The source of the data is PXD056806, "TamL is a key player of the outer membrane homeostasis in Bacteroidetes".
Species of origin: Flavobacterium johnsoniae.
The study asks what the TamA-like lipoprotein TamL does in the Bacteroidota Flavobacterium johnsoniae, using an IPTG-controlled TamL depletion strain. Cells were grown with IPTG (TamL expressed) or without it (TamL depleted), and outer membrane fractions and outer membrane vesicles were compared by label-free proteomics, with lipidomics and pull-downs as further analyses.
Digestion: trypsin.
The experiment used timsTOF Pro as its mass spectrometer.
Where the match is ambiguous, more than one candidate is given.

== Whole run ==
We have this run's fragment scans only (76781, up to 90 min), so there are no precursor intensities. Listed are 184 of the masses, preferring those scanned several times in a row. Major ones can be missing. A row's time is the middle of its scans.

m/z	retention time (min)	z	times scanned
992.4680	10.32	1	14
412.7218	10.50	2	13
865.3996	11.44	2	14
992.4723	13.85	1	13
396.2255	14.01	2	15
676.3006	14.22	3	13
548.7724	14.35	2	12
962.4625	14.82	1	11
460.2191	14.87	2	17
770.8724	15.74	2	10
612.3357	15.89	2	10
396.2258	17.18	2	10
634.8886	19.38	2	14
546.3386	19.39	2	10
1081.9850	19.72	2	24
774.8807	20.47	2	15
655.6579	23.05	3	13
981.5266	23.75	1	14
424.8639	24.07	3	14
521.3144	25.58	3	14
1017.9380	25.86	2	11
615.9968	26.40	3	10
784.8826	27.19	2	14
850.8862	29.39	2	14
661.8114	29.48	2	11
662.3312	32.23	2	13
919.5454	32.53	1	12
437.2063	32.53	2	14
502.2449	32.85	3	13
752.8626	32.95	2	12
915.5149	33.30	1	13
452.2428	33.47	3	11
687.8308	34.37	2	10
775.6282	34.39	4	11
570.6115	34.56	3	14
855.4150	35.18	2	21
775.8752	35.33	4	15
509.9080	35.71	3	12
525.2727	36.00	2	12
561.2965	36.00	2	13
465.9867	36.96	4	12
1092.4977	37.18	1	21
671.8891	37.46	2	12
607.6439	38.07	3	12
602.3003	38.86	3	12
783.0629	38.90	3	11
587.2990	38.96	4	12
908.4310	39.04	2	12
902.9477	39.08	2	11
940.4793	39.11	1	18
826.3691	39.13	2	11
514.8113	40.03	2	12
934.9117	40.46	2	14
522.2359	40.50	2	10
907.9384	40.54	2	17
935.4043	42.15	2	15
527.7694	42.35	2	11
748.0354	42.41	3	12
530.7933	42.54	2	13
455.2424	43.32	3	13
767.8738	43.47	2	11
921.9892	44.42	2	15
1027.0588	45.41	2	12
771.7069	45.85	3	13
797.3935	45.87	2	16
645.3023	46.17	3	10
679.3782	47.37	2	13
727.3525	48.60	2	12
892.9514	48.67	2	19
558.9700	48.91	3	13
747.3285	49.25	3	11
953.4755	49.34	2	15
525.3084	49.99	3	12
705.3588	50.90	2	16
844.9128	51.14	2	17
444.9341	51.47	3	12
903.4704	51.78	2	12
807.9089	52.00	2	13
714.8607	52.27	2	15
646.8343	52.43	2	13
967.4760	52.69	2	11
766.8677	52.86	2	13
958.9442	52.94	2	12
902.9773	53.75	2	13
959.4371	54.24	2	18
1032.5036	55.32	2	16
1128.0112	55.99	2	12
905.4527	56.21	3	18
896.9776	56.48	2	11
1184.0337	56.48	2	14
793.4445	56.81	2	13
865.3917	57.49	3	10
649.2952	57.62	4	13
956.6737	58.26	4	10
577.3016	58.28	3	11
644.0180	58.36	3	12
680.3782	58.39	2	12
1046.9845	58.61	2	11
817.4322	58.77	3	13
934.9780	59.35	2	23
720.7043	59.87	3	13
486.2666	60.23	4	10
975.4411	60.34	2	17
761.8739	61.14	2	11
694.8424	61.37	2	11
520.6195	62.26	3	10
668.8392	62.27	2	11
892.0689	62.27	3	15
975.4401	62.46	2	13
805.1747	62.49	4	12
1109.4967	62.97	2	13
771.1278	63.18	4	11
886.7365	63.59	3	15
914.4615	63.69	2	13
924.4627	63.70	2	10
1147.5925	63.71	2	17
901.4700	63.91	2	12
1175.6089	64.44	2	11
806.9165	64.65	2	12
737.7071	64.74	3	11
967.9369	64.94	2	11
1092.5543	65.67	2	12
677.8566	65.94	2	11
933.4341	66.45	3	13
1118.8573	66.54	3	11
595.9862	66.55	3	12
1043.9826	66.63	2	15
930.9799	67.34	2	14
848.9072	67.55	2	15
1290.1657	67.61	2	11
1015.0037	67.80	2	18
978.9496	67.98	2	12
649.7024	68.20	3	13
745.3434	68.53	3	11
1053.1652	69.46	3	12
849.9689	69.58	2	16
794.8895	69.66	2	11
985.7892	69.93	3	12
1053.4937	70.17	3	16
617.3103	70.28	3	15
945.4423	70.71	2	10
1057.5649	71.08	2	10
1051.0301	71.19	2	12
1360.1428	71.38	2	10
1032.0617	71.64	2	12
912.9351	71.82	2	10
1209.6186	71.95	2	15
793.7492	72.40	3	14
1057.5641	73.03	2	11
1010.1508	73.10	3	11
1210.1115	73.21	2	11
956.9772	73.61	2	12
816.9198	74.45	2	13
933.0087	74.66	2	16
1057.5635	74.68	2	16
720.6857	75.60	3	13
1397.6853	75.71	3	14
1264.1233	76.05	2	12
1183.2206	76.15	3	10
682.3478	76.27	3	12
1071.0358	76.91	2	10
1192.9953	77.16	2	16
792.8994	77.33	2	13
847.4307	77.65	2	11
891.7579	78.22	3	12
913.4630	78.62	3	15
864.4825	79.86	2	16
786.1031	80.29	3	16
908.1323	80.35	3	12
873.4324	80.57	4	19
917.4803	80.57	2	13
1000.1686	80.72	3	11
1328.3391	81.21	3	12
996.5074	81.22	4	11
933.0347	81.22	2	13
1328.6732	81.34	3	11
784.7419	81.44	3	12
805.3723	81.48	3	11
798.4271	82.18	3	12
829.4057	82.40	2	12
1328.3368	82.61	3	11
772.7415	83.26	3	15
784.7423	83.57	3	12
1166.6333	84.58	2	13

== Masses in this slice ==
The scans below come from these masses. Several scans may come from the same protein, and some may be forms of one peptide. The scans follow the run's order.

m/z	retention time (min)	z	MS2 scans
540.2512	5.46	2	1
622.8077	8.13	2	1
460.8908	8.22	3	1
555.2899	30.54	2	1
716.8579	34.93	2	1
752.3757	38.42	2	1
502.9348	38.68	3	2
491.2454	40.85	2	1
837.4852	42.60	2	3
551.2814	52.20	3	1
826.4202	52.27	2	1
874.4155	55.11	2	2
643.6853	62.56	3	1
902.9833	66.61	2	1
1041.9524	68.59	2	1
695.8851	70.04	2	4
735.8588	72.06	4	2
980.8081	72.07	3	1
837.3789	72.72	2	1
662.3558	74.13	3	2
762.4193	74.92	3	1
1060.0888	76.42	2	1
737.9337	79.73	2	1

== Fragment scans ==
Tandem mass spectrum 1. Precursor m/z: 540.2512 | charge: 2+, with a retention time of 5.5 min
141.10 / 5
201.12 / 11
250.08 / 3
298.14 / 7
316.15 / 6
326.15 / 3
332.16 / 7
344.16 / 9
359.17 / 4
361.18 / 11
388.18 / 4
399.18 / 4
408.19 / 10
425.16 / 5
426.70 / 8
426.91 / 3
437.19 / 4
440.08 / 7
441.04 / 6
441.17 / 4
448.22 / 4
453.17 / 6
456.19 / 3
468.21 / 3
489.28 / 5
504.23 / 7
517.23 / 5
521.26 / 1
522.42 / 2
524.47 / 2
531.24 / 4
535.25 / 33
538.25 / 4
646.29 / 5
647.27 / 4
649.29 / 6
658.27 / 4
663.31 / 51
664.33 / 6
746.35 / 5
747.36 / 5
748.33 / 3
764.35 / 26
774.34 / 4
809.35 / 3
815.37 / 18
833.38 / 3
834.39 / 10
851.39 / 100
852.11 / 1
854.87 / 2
Matched peaks:
851.39: y8
663.31: y6
535.25: y5
764.35: y7
201.12: a2
361.18: y3
344.16: y3-NH3
332.16: y6++
298.14: b3-H2O
316.15: b3
746.35: y7-H2O
517.23: y5-H2O
646.29: y6-NH3
448.22: y4
399.18: b4-H2O
531.24: precursor-H2O++
833.38: y8-H2O
Candidate: DISTQSSGER (0.99)

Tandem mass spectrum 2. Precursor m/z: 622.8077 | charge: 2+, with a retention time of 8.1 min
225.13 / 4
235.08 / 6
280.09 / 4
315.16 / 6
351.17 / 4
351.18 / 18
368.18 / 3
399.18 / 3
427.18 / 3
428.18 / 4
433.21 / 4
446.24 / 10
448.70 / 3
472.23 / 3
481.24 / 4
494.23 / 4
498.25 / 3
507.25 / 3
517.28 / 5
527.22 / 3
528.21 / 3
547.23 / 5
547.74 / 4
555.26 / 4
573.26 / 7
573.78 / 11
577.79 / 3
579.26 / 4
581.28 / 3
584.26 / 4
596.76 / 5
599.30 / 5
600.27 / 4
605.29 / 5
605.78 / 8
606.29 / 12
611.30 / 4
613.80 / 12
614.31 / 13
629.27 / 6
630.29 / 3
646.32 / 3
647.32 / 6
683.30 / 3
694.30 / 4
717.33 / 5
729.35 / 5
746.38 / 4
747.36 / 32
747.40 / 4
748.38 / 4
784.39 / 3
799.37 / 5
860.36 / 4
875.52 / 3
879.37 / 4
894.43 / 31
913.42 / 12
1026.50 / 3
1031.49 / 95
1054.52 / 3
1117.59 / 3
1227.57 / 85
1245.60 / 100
Matched peaks:
1031.49: y9
747.36: y7
894.43: y8
351.18: b3
613.80: precursor-H2O++
913.42: b8
446.24: y4
573.26: y10++
315.16: y3-NH3
517.28: y5
799.37: b7
729.35: y7-H2O
599.30: b5
581.28: b5-H2O
646.32: y6
498.25: b4
399.18: internal NHF
507.25: y9-H2O++
448.70: b8-NH3++
Candidate: VNHFTEANQGK (0.99)

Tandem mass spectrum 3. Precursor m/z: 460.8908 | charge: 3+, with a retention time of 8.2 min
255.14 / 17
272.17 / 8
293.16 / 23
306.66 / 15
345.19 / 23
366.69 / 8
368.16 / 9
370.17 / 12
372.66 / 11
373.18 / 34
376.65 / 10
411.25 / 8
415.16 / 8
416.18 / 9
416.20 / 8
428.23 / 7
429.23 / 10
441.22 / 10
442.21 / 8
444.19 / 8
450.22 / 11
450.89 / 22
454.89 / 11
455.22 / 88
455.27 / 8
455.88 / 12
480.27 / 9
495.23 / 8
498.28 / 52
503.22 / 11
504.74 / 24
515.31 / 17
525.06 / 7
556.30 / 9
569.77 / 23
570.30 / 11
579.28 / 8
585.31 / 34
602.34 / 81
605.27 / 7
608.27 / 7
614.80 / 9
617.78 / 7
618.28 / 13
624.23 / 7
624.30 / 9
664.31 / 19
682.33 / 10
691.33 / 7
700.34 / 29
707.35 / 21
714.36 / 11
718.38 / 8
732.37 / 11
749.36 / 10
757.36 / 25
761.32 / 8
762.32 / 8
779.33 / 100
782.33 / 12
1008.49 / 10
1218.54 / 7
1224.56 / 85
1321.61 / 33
Matched peaks:
779.33: b7
455.22: precursor-NH3+++
1224.56: y11
602.34: y5
498.28: y4-NH3
585.31: y5-NH3
373.18: b3
700.34: y6-NH3
757.36: y7-NH3
504.74: y9++
345.19: a3
293.16: y5-NH3++
664.31: b6
515.31: y4
255.14: y2-NH3
454.89: precursor-H2O+++
1008.49: y9
442.21: b4-H2O
411.25: y3-NH3
272.17: y2
761.32: b7-H2O
Candidate: RSESFGDSSRPR (0.99)

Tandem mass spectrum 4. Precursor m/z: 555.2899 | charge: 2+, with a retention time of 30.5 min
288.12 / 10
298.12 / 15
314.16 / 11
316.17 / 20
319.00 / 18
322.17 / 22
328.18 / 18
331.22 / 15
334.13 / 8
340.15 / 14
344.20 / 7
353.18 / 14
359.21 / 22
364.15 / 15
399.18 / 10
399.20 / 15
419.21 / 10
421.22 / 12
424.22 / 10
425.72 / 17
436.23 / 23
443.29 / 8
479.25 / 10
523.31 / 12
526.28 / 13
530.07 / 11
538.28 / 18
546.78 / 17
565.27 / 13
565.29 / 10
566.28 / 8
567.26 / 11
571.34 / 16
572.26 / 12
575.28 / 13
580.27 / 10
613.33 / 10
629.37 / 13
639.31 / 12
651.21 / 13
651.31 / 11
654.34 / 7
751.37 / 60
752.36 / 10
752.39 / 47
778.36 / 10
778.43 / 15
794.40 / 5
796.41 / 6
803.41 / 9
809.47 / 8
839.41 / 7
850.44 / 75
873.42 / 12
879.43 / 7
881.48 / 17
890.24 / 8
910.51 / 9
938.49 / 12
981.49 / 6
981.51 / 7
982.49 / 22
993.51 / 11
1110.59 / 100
Matched peaks:
850.44: y7
751.37: y6
436.23: y3
359.21: b3
425.72: y7++
546.78: precursor-NH3++
331.22: a3
565.27: y4
419.21: y3-NH3
803.41: b7-H2O
981.49: y8
Candidate: KMVSVEFNR (0.99)

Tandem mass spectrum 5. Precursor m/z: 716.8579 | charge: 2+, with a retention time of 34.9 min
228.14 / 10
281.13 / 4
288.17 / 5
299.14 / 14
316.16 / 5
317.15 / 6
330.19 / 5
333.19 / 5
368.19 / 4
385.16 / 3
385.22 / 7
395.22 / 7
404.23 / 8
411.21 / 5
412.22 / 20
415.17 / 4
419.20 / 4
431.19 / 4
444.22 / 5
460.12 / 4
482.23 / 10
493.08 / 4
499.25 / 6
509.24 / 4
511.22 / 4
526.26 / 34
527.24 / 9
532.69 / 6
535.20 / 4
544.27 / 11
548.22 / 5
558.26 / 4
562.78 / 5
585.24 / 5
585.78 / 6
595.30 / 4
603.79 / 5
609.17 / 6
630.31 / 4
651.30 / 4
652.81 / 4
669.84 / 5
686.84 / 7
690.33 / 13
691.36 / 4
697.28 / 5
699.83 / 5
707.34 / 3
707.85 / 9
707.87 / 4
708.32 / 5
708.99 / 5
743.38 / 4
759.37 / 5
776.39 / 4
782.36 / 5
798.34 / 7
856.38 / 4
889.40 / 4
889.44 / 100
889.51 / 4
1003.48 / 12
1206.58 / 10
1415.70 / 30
Matched peaks:
889.44: y8
526.26: b5-H2O
412.22: b4-H2O
299.14: internal NTT-H2O
1003.48: y9
544.27: b5
228.14: b2
707.85: precursor-H2O++
527.24: b5-NH3
404.23: y3
317.15: internal NTT
333.19: y2
782.36: b8-NH3
Candidate: LNTTNPTGTEAWK (0.80)

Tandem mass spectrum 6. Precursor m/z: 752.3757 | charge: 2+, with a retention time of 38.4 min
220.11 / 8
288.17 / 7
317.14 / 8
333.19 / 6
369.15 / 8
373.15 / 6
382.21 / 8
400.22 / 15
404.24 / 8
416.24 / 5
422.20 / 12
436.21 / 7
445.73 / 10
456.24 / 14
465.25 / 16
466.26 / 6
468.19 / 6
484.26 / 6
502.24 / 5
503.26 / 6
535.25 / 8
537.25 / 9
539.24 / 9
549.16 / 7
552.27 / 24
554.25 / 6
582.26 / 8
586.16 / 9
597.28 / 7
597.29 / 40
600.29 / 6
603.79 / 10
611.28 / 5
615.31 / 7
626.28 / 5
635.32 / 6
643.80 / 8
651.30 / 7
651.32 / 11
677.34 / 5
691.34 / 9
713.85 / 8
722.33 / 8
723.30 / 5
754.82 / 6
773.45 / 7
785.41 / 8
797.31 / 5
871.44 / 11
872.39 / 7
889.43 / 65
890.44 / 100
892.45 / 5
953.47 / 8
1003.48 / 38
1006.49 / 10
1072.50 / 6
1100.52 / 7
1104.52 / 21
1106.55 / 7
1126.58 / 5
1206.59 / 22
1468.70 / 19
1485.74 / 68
Matched peaks:
889.43: y8
597.29: b6-H2O
1003.48: y9
1104.52: y10
400.22: b4
871.44: y8-H2O
691.34: y6
317.14: internal NTT
382.21: b4-H2O
404.24: y3
953.47: b10-H2O
615.31: b6
1100.52: b11
651.30: y12-H2O++
436.21: y8-H2O++
333.19: y2
502.24: y9++
Candidate: ALNTTNPTGTEAWK (0.90)

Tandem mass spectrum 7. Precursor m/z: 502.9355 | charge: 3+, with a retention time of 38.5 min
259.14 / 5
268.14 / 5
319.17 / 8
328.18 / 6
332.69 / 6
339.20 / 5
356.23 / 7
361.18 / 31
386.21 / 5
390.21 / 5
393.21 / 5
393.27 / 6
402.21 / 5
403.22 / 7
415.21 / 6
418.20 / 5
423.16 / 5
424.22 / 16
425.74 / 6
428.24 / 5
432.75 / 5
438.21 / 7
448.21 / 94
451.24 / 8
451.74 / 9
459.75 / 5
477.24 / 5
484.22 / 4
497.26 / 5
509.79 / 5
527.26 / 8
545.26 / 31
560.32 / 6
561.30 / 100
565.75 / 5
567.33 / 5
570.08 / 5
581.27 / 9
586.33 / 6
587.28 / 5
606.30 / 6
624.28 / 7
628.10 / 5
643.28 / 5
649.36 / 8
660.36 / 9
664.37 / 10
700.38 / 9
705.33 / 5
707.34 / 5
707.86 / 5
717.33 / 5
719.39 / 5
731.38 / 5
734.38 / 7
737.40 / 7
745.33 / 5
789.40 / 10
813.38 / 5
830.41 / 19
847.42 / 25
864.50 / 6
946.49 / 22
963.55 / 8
Matched peaks:
561.30: y5
448.21: y4
361.18: y3
847.42: b7
946.49: b8
830.41: b7-NH3
424.22: b7++
789.40: y7
700.38: b6-H2O
660.36: y6
356.23: b3
415.21: b7-H2O++
586.33: b5-H2O
390.21: internal KNF
339.20: b3-NH3
386.21: y7-H2O++
497.26: precursor-NH3+++
Candidate: IKNFTNEVISGER (0.99)

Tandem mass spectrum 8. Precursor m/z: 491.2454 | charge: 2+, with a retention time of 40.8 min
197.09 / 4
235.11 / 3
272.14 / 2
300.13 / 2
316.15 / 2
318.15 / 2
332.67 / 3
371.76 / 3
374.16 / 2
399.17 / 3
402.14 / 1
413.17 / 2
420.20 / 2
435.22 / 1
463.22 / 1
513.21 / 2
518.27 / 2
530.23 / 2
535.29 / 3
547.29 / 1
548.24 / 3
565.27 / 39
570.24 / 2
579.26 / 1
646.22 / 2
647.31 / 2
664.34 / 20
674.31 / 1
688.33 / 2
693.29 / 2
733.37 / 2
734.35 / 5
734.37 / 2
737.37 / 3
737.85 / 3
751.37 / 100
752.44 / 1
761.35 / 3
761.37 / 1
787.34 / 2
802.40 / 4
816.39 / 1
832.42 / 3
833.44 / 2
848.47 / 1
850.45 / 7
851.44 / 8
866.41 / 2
Against scan 4, this peptide measures about 128.09 Da lighter. The peaks in common include scan 4's y4, y6 and y7.
Matched peaks:
751.37: y6
565.27: y4
664.34: y5
850.45: y7
734.35: y6-NH3
332.67: y5++
548.24: y4-NH3
832.42: y7-H2O
647.31: y5-NH3
316.15: internal SVE
300.13: b3-H2O
733.37: y6-H2O
318.15: b3
272.14: y2-NH3
463.22: internal SVEF
Candidate: MVSVEFNR (0.95)

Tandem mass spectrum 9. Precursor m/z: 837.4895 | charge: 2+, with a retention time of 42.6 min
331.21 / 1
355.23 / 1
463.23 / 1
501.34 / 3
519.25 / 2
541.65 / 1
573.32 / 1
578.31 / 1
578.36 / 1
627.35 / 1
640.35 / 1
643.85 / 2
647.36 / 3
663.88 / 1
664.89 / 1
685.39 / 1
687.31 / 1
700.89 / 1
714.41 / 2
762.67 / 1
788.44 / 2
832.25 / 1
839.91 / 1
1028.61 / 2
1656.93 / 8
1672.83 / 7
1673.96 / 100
Matched peaks:
1673.96: precursor
501.34: y4
647.36: b6
519.25: b5
714.41: y13++
643.85: b12++
578.31: b11-H2O++
663.88: y12++
578.36: y10++
Candidate: VFTGNKPTNTILIQK (0.90)

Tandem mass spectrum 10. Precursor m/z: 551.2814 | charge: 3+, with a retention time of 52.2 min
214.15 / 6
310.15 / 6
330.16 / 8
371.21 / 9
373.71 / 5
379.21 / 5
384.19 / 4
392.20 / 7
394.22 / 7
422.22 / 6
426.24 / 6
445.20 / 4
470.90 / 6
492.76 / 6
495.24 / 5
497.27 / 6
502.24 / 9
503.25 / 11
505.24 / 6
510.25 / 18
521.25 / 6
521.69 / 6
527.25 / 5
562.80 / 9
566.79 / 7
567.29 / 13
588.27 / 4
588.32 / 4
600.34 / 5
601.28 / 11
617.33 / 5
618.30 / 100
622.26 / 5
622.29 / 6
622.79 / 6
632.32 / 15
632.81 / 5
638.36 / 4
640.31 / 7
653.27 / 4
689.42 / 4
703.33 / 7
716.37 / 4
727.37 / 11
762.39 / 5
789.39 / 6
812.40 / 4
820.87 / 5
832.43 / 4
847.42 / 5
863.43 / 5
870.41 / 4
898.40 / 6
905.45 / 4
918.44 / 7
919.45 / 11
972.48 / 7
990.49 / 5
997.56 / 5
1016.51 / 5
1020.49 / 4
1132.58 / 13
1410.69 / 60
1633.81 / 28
Matched peaks:
618.30: y5
1410.69: y12
510.25: y9++
632.32: y11++
1132.58: y10
601.28: y5-NH3
503.25: y4-H2O
502.24: b4-H2O
371.21: b3-H2O
918.44: y8
566.79: y10++
392.20: internal IFM
521.25: y4
214.15: a2
470.90: y12+++
1016.51: b9-H2O
373.71: y6++
762.39: y13++
716.37: b6-H2O
Candidate: QIFMITDGKPSC(+57.02)VR (0.99)

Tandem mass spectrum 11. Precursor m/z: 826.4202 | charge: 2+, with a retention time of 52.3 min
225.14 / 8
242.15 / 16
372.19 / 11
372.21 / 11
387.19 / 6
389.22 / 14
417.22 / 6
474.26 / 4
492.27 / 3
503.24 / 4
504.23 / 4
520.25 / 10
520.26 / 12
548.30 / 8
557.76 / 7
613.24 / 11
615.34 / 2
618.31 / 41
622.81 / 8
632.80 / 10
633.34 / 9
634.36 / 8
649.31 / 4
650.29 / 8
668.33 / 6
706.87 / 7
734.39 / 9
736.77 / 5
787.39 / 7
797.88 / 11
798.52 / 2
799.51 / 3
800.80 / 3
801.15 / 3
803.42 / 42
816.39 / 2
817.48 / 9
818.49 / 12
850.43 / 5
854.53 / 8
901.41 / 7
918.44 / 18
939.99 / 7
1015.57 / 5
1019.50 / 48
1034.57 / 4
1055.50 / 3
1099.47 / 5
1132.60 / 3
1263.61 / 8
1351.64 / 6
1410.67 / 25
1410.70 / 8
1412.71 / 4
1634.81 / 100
The same neutral mass as scan 10, at another charge and at about the same time. Shared peaks include scan 10's y5, y8, y10 and y12.
Matched peaks:
1019.50: y9
803.42: y7
618.31: y5
1410.67: y12
918.44: y8
242.15: b2
389.22: b3
520.26: b4
372.19: b3-NH3
734.39: b6
633.34: b5
1263.61: y11
901.41: y8-NH3
387.19: internal ITDG
504.23: y4-NH3
503.24: y4-H2O
492.27: a4
1132.60: y10
615.34: b5-H2O
Candidate: QIFMITDGKPSC(+57.02)VR (0.99)

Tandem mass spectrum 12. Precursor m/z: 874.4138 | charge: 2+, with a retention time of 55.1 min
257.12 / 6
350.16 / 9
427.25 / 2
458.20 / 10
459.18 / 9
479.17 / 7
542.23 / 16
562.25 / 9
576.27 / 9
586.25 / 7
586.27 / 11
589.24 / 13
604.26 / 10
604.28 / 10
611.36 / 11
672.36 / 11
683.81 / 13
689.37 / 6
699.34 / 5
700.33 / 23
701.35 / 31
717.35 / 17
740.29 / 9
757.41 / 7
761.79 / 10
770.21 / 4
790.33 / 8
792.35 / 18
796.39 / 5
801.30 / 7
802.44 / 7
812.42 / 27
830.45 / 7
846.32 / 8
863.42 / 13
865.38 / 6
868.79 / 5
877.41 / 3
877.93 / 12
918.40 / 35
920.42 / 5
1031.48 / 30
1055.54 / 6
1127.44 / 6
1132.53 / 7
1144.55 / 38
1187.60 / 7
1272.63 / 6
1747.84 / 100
Matched peaks:
1747.84: precursor
1144.55: y9
918.40: y7
1031.48: y8
812.42: b7-H2O
700.33: b6-NH3
717.35: b6
586.27: b5-H2O
604.28: b5
458.20: b4-H2O
459.18: b4-NH3
562.25: y4
790.33: y6
830.45: b7
689.37: a6
1055.54: b9-NH3
1272.63: y10
699.34: b6-H2O
Candidate: EAFQQILQNNEEER (0.90)

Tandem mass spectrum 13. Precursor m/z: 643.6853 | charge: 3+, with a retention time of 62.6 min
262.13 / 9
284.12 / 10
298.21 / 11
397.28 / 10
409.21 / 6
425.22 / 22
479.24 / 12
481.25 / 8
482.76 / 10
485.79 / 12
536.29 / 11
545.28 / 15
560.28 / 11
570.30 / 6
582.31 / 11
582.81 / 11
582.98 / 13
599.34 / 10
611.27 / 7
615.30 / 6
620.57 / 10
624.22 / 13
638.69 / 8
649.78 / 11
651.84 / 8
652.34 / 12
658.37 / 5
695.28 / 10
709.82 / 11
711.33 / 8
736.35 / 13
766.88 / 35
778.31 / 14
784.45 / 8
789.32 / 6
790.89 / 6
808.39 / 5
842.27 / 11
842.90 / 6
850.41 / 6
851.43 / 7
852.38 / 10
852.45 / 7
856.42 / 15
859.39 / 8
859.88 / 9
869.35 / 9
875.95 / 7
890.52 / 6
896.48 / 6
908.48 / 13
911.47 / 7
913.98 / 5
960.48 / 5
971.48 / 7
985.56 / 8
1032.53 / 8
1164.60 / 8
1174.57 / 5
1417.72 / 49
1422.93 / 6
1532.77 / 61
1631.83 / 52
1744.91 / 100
Matched peaks:
1744.91: y16
1532.77: y14
1631.83: y15
1417.72: y13
766.88: y14++
425.22: y7++
908.48: y17++
652.34: y12-NH3++
298.21: b3
582.31: y16+++
284.12: internal DPA
397.28: b4
651.84: y12-H2O++
960.48: y8-NH3
Candidate: LAIVDPASGKQPLFTEDK (0.90)

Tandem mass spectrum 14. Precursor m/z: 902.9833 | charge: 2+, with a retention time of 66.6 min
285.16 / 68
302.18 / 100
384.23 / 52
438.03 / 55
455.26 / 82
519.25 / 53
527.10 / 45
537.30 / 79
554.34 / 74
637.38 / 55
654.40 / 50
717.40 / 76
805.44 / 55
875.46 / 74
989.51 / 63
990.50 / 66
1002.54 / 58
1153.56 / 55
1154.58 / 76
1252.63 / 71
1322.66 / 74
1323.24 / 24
Matched peaks:
537.30: b6-NH3
717.40: y6
554.34: b6
875.46: y8
1322.66: y13
285.16: b3
989.51: y10
384.23: b4
Candidate: GINVVAVYGGASITEQAR (0.90)

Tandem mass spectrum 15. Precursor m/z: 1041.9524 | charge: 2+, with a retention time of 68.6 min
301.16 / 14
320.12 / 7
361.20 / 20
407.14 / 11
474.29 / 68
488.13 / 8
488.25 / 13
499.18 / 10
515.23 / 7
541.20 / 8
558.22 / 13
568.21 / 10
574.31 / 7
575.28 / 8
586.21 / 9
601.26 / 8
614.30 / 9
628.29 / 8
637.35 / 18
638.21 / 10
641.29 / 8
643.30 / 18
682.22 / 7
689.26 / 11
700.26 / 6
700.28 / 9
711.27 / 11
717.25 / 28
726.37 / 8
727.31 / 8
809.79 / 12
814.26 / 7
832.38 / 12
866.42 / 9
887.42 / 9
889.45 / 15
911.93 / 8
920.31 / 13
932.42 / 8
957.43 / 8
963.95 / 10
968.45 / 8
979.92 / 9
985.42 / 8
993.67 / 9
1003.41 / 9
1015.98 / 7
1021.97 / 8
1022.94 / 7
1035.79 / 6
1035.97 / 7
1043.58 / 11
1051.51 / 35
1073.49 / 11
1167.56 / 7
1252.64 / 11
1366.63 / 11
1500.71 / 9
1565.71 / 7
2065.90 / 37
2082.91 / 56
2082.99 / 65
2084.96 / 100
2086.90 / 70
Matched peaks:
474.29: y4
1051.51: y9
717.25: b6
361.20: y3
637.35: y5
558.22: a5
1366.63: y12
568.21: b5-H2O
586.21: b5
814.26: b7-NH3
Candidate: DGSYYMNSNGLDEYIVDK (0.90)

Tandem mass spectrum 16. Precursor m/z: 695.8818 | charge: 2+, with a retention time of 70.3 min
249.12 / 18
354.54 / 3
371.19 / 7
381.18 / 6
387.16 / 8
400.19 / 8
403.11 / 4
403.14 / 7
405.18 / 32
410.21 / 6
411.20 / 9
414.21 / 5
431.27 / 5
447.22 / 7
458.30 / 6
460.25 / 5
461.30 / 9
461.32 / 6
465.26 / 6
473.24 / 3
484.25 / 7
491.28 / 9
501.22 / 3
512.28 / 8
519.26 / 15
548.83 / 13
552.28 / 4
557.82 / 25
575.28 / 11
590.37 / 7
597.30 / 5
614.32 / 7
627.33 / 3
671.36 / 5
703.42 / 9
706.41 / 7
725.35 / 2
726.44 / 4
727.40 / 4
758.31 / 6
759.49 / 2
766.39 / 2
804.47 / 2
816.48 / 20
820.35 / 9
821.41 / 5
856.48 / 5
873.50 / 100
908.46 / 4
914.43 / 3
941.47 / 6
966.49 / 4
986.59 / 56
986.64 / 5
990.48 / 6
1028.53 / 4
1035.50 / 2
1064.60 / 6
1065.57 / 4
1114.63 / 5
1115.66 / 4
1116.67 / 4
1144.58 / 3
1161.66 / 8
Matched peaks:
873.50: y8
986.59: y9
405.18: b3
557.82: y10++
816.48: y7
249.12: a2
548.83: y10-H2O++
575.28: b5
387.16: b3-H2O
856.48: y8-NH3
1114.63: y10
914.43: b8-NH3
Candidate: FEQLGLNESLLK (0.90)

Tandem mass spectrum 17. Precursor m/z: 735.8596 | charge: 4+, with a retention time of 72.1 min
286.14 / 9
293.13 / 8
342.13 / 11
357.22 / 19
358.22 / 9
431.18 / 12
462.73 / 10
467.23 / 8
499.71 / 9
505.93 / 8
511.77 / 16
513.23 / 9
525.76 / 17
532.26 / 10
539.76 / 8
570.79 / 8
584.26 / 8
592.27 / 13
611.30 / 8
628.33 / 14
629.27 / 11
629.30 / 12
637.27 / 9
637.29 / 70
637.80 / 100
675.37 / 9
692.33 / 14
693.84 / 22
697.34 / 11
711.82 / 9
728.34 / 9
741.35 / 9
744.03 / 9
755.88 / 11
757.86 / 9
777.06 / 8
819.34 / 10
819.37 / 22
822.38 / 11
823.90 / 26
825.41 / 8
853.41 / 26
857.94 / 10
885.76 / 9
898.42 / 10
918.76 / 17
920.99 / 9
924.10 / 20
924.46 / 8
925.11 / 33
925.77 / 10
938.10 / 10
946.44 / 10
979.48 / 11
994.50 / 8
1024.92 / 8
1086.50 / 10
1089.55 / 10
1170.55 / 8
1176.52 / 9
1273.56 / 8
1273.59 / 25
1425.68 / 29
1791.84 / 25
Matched peaks:
637.80: y10++ isotope
637.29: y10++
1791.84: y14
1273.59: y10
819.37: y6
693.84: y11++
924.10: y23+++
525.76: b10++
342.13: internal PDE
286.14: b3
757.86: y12++
885.76: y22+++
1176.52: y9
825.41: b15-H2O++
467.23: b9-H2O++
584.26: internal PDEIE
Candidate: GIDVDNVTHVVNYQLPDEIETYNHR (0.90)

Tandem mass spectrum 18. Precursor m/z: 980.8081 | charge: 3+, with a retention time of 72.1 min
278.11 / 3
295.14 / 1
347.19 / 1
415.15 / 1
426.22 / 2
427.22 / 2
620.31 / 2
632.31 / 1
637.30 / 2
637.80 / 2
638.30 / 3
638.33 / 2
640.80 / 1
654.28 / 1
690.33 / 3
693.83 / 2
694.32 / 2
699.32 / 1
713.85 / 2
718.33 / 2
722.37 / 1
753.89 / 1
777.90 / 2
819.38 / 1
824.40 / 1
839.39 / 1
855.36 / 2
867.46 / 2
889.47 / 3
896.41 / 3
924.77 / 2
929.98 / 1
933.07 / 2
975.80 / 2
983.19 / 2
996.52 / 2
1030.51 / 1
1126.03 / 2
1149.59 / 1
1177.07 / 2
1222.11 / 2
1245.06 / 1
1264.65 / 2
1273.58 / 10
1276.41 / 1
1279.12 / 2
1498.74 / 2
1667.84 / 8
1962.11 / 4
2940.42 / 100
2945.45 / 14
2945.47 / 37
The same neutral mass as scan 17, at another charge and at about the same time. The peaks in common include scan 17's y6, y10, y10++ and y11++.
Matched peaks:
1273.58: y10
1667.84: b15
690.33: y5
896.41: y14++
693.83: y11++
1126.03: b20++
637.30: y10++
637.80: y10++ isotope
426.22: y3
713.85: b13++
1149.59: b11
839.39: y13++
295.14: y4++
819.38: y6
Candidate: GIDVDNVTHVVNYQLPDEIETYNHR (0.90)

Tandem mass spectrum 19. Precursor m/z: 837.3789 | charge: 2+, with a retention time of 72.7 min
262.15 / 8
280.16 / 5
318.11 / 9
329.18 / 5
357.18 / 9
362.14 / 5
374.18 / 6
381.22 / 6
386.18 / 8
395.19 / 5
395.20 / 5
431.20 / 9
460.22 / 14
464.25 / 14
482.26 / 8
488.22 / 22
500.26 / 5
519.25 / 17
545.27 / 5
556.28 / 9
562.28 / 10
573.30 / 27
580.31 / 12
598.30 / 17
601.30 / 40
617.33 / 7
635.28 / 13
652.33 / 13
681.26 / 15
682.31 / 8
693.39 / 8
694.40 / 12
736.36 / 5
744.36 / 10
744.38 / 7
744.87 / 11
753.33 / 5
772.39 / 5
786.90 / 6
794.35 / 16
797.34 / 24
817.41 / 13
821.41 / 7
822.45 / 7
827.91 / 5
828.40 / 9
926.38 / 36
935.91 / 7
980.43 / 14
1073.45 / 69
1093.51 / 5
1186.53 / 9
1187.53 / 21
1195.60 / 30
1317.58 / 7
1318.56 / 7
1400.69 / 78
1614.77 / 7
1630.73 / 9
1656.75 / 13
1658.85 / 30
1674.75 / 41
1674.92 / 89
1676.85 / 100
Matched peaks:
1073.45: y8
601.30: b6
926.38: y7
573.30: a6
797.34: y6
488.22: b5
519.25: y4
460.22: a5
318.11: internal GEM
1186.53: y9
357.18: b4
682.31: y5
1317.58: y10
329.18: a4
Candidate: GLGEMIFEDYETNR (0.99)
Likely interfering peptide: GQSPPLLWIGC(+57.02)SDSR/2 at m/z 836.91, with y2 262.15, b6 580.31, y6 681.26, b7 693.39, y7 794.35, y8 980.43, y9 1093.51, y12 1400.69

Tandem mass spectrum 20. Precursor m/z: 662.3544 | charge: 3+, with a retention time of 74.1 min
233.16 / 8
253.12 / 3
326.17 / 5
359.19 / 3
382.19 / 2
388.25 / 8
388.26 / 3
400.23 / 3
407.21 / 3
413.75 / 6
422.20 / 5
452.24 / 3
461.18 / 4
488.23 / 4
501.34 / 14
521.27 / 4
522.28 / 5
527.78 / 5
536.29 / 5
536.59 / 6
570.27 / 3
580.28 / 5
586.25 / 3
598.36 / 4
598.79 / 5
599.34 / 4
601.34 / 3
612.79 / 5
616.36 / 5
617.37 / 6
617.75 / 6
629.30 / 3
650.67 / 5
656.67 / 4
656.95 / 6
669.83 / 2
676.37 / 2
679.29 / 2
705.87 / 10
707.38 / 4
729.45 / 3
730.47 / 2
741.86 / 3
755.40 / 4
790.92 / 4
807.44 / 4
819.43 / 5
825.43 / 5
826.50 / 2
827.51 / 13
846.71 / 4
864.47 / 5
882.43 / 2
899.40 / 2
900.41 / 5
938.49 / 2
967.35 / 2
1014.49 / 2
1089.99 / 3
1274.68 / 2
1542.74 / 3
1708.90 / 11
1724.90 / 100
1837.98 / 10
Matched peaks:
1724.90: y16
501.34: y4
1837.98: y17
705.87: y12++
388.25: y3
413.75: y7++
580.28: b11++
326.17: internal PID
616.36: y5
819.43: y15++
656.67: precursor-NH3+++
790.92: y14++
598.36: y5-H2O
599.34: y5-NH3
755.40: y13++
729.45: y6
826.50: y7
Candidate: FISGAVHFEGNPIDILQK (0.99)

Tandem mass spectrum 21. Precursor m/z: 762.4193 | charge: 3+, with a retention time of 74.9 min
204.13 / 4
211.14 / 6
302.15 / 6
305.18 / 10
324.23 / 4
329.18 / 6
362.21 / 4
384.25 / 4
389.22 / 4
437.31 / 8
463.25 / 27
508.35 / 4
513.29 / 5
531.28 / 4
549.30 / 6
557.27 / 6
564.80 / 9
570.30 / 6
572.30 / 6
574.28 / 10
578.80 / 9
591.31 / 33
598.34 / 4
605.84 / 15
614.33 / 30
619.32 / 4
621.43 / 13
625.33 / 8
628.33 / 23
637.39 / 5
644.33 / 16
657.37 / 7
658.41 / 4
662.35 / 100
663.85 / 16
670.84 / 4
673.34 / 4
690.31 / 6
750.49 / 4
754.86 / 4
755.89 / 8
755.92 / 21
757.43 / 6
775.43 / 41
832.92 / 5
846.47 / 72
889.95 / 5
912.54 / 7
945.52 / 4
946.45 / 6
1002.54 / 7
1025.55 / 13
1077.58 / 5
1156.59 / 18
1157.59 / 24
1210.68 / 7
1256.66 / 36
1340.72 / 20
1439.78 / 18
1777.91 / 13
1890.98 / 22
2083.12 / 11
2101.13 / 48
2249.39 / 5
Matched peaks:
662.35: y7
846.47: y9
2101.13: y20
775.43: y8
591.31: y6
463.25: y5
1890.98: y18
755.92: b14++
1340.72: b12
1439.78: b13
644.33: y7-H2O
1777.91: y17
621.43: b6
2083.12: y20-H2O
574.28: y6-NH3
305.18: y3
437.31: internal IPLL
1002.54: y19++
302.15: internal MVA
211.14: internal IP
757.43: y8-H2O
832.92: y16++
508.35: b5
362.21: y4
750.49: b7
945.52: y10
Candidate: AIPLLLEKDTDMVALAQTGTGK (0.99)

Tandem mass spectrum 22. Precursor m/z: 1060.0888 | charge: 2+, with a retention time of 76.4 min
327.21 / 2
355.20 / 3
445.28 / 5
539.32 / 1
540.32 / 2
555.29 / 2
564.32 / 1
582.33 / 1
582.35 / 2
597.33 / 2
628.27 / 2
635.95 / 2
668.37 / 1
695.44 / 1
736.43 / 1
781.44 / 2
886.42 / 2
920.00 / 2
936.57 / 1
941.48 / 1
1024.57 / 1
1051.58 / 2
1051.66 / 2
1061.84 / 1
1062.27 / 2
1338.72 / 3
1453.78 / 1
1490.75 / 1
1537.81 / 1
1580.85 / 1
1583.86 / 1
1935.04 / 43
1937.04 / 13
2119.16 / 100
Matched peaks:
2119.16: precursor
1935.04: y17
445.28: y4
355.20: internal IPSG
1338.72: y11
597.33: internal PSGIEI
781.44: b8
1051.58: precursor-NH3++
582.33: y5
1024.57: y18++
1580.85: y13
936.57: y8
668.37: b7
941.48: b9
539.32: b6
1537.81: b14
Candidate: AIPSGIEIC(+57.02)EIQLLHLANK (0.99)

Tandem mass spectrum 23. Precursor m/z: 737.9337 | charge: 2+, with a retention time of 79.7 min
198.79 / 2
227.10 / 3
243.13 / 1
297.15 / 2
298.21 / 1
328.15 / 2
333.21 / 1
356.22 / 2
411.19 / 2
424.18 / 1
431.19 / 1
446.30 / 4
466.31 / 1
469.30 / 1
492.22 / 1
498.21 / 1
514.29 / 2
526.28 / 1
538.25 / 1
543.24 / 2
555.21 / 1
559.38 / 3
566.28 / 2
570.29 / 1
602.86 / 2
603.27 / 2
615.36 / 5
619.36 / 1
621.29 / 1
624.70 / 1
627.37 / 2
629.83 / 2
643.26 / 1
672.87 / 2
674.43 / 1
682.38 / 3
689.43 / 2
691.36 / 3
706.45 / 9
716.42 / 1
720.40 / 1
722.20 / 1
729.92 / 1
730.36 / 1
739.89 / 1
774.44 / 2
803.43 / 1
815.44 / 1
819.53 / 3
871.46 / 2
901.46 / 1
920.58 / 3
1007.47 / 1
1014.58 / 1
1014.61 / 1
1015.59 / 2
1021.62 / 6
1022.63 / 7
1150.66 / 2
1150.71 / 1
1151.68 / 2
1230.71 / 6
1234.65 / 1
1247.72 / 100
Matched peaks:
1247.72: y11
706.45: y6
1022.63: y9 isotope
1021.62: y9
1230.71: y11-NH3
615.36: y11-H2O++
446.30: y4
559.38: y5
920.58: y8
227.10: internal PE
819.53: y7
1150.66: y10
689.43: y6-NH3
672.87: y12-NH3++
333.21: y3
538.25: b5-NH3
Candidate: LNPETTLFLIVSK (0.99)

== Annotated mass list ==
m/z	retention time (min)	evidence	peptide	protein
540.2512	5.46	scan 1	DISTQSSGER	RNA helicase (A0A1M7BQJ1)
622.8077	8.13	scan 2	VNHFTEANQGK	von Willebrand factor type A domain-containing protein (A0A1M5QP23)
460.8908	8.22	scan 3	RSESFGDSSRPR	RNA helicase (A0A1M7BQJ1)
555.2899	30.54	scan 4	KMVSVEFNR	RNA helicase (A0A1M7BQJ1)
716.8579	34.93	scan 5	LNTTNPTGTEAWK (uncertain)	pgi, if the peptide is right
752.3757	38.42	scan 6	ALNTTNPTGTEAWK	pgi
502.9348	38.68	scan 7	IKNFTNEVISGER	pgi
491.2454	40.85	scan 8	MVSVEFNR	RNA helicase (A0A1M7BQJ1)
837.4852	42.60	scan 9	VFTGNKPTNTILIQK	pgi
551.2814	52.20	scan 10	QIFMITDGKPSC(+57.02)VR	von Willebrand factor type A domain-containing protein (A0A1M5QP23)
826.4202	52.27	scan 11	QIFMITDGKPSC(+57.02)VR	von Willebrand factor type A domain-containing protein (A0A1M5QP23)
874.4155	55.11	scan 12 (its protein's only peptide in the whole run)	EAFQQILQNNEEER	Single-stranded-DNA-specific exonuclease RecJ (A0A1M5TFJ1) (rests on one peptide)
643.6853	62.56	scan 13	LAIVDPASGKQPLFTEDK	asparagine synthase (glutamine-hydrolyzing) (A0A1M5PQH6)
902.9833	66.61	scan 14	GINVVAVYGGASITEQAR	RNA helicase (A0A1M7BQJ1)
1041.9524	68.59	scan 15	DGSYYMNSNGLDEYIVDK	von Willebrand factor type A domain-containing protein (A0A1M5QP23)
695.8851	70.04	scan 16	FEQLGLNESLLK	RNA helicase (A0A1M7BQJ1)
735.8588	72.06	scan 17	GIDVDNVTHVVNYQLPDEIETYNHR	RNA helicase (A0A1M7BQJ1)
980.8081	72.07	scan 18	GIDVDNVTHVVNYQLPDEIETYNHR	RNA helicase (A0A1M7BQJ1)
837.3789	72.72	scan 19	GLGEMIFEDYETNR	von Willebrand factor type A domain-containing protein (A0A1M5QP23)
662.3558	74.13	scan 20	FISGAVHFEGNPIDILQK	NADP-dependent alcohol dehydrogenase (A0A1M5RZC6)
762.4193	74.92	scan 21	AIPLLLEKDTDMVALAQTGTGK	RNA helicase (A0A1M7BQJ1)
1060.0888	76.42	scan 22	AIPSGIEIC(+57.02)EIQLLHLANK	RNA helicase (A0A1M7BQJ1)
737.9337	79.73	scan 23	LNPETTLFLIVSK	pgi

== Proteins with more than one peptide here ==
- Scans 1, 3, 4, 8, 14, 16, 17, 18, 21 and 22: 9 peptides of RNA helicase (SAMN05444388_105149, A0A1M7BQJ1). These scans cover residues 4-15, 32-53, 100-117, 305-329, 369-387, 419-427, 437-446 and 618-629 of its 634 residues.
- Scans 2, 10, 11, 15 and 19: 4 peptides of von Willebrand factor type A domain-containing protein (SAMN05444388_10793, A0A1M5QP23). These scans cover residues 273-286, 289-306, 336-346 and 354-367 of its 372 residues.
- Scans 6, 7, 9 and 23: 4 peptides of Glucose-6-phosphate isomerase (pgi, A5FLZ7). These scans cover residues 2-15, 128-140, 197-209 and 462-476 of its 547 residues. Scan 5 may belong here too.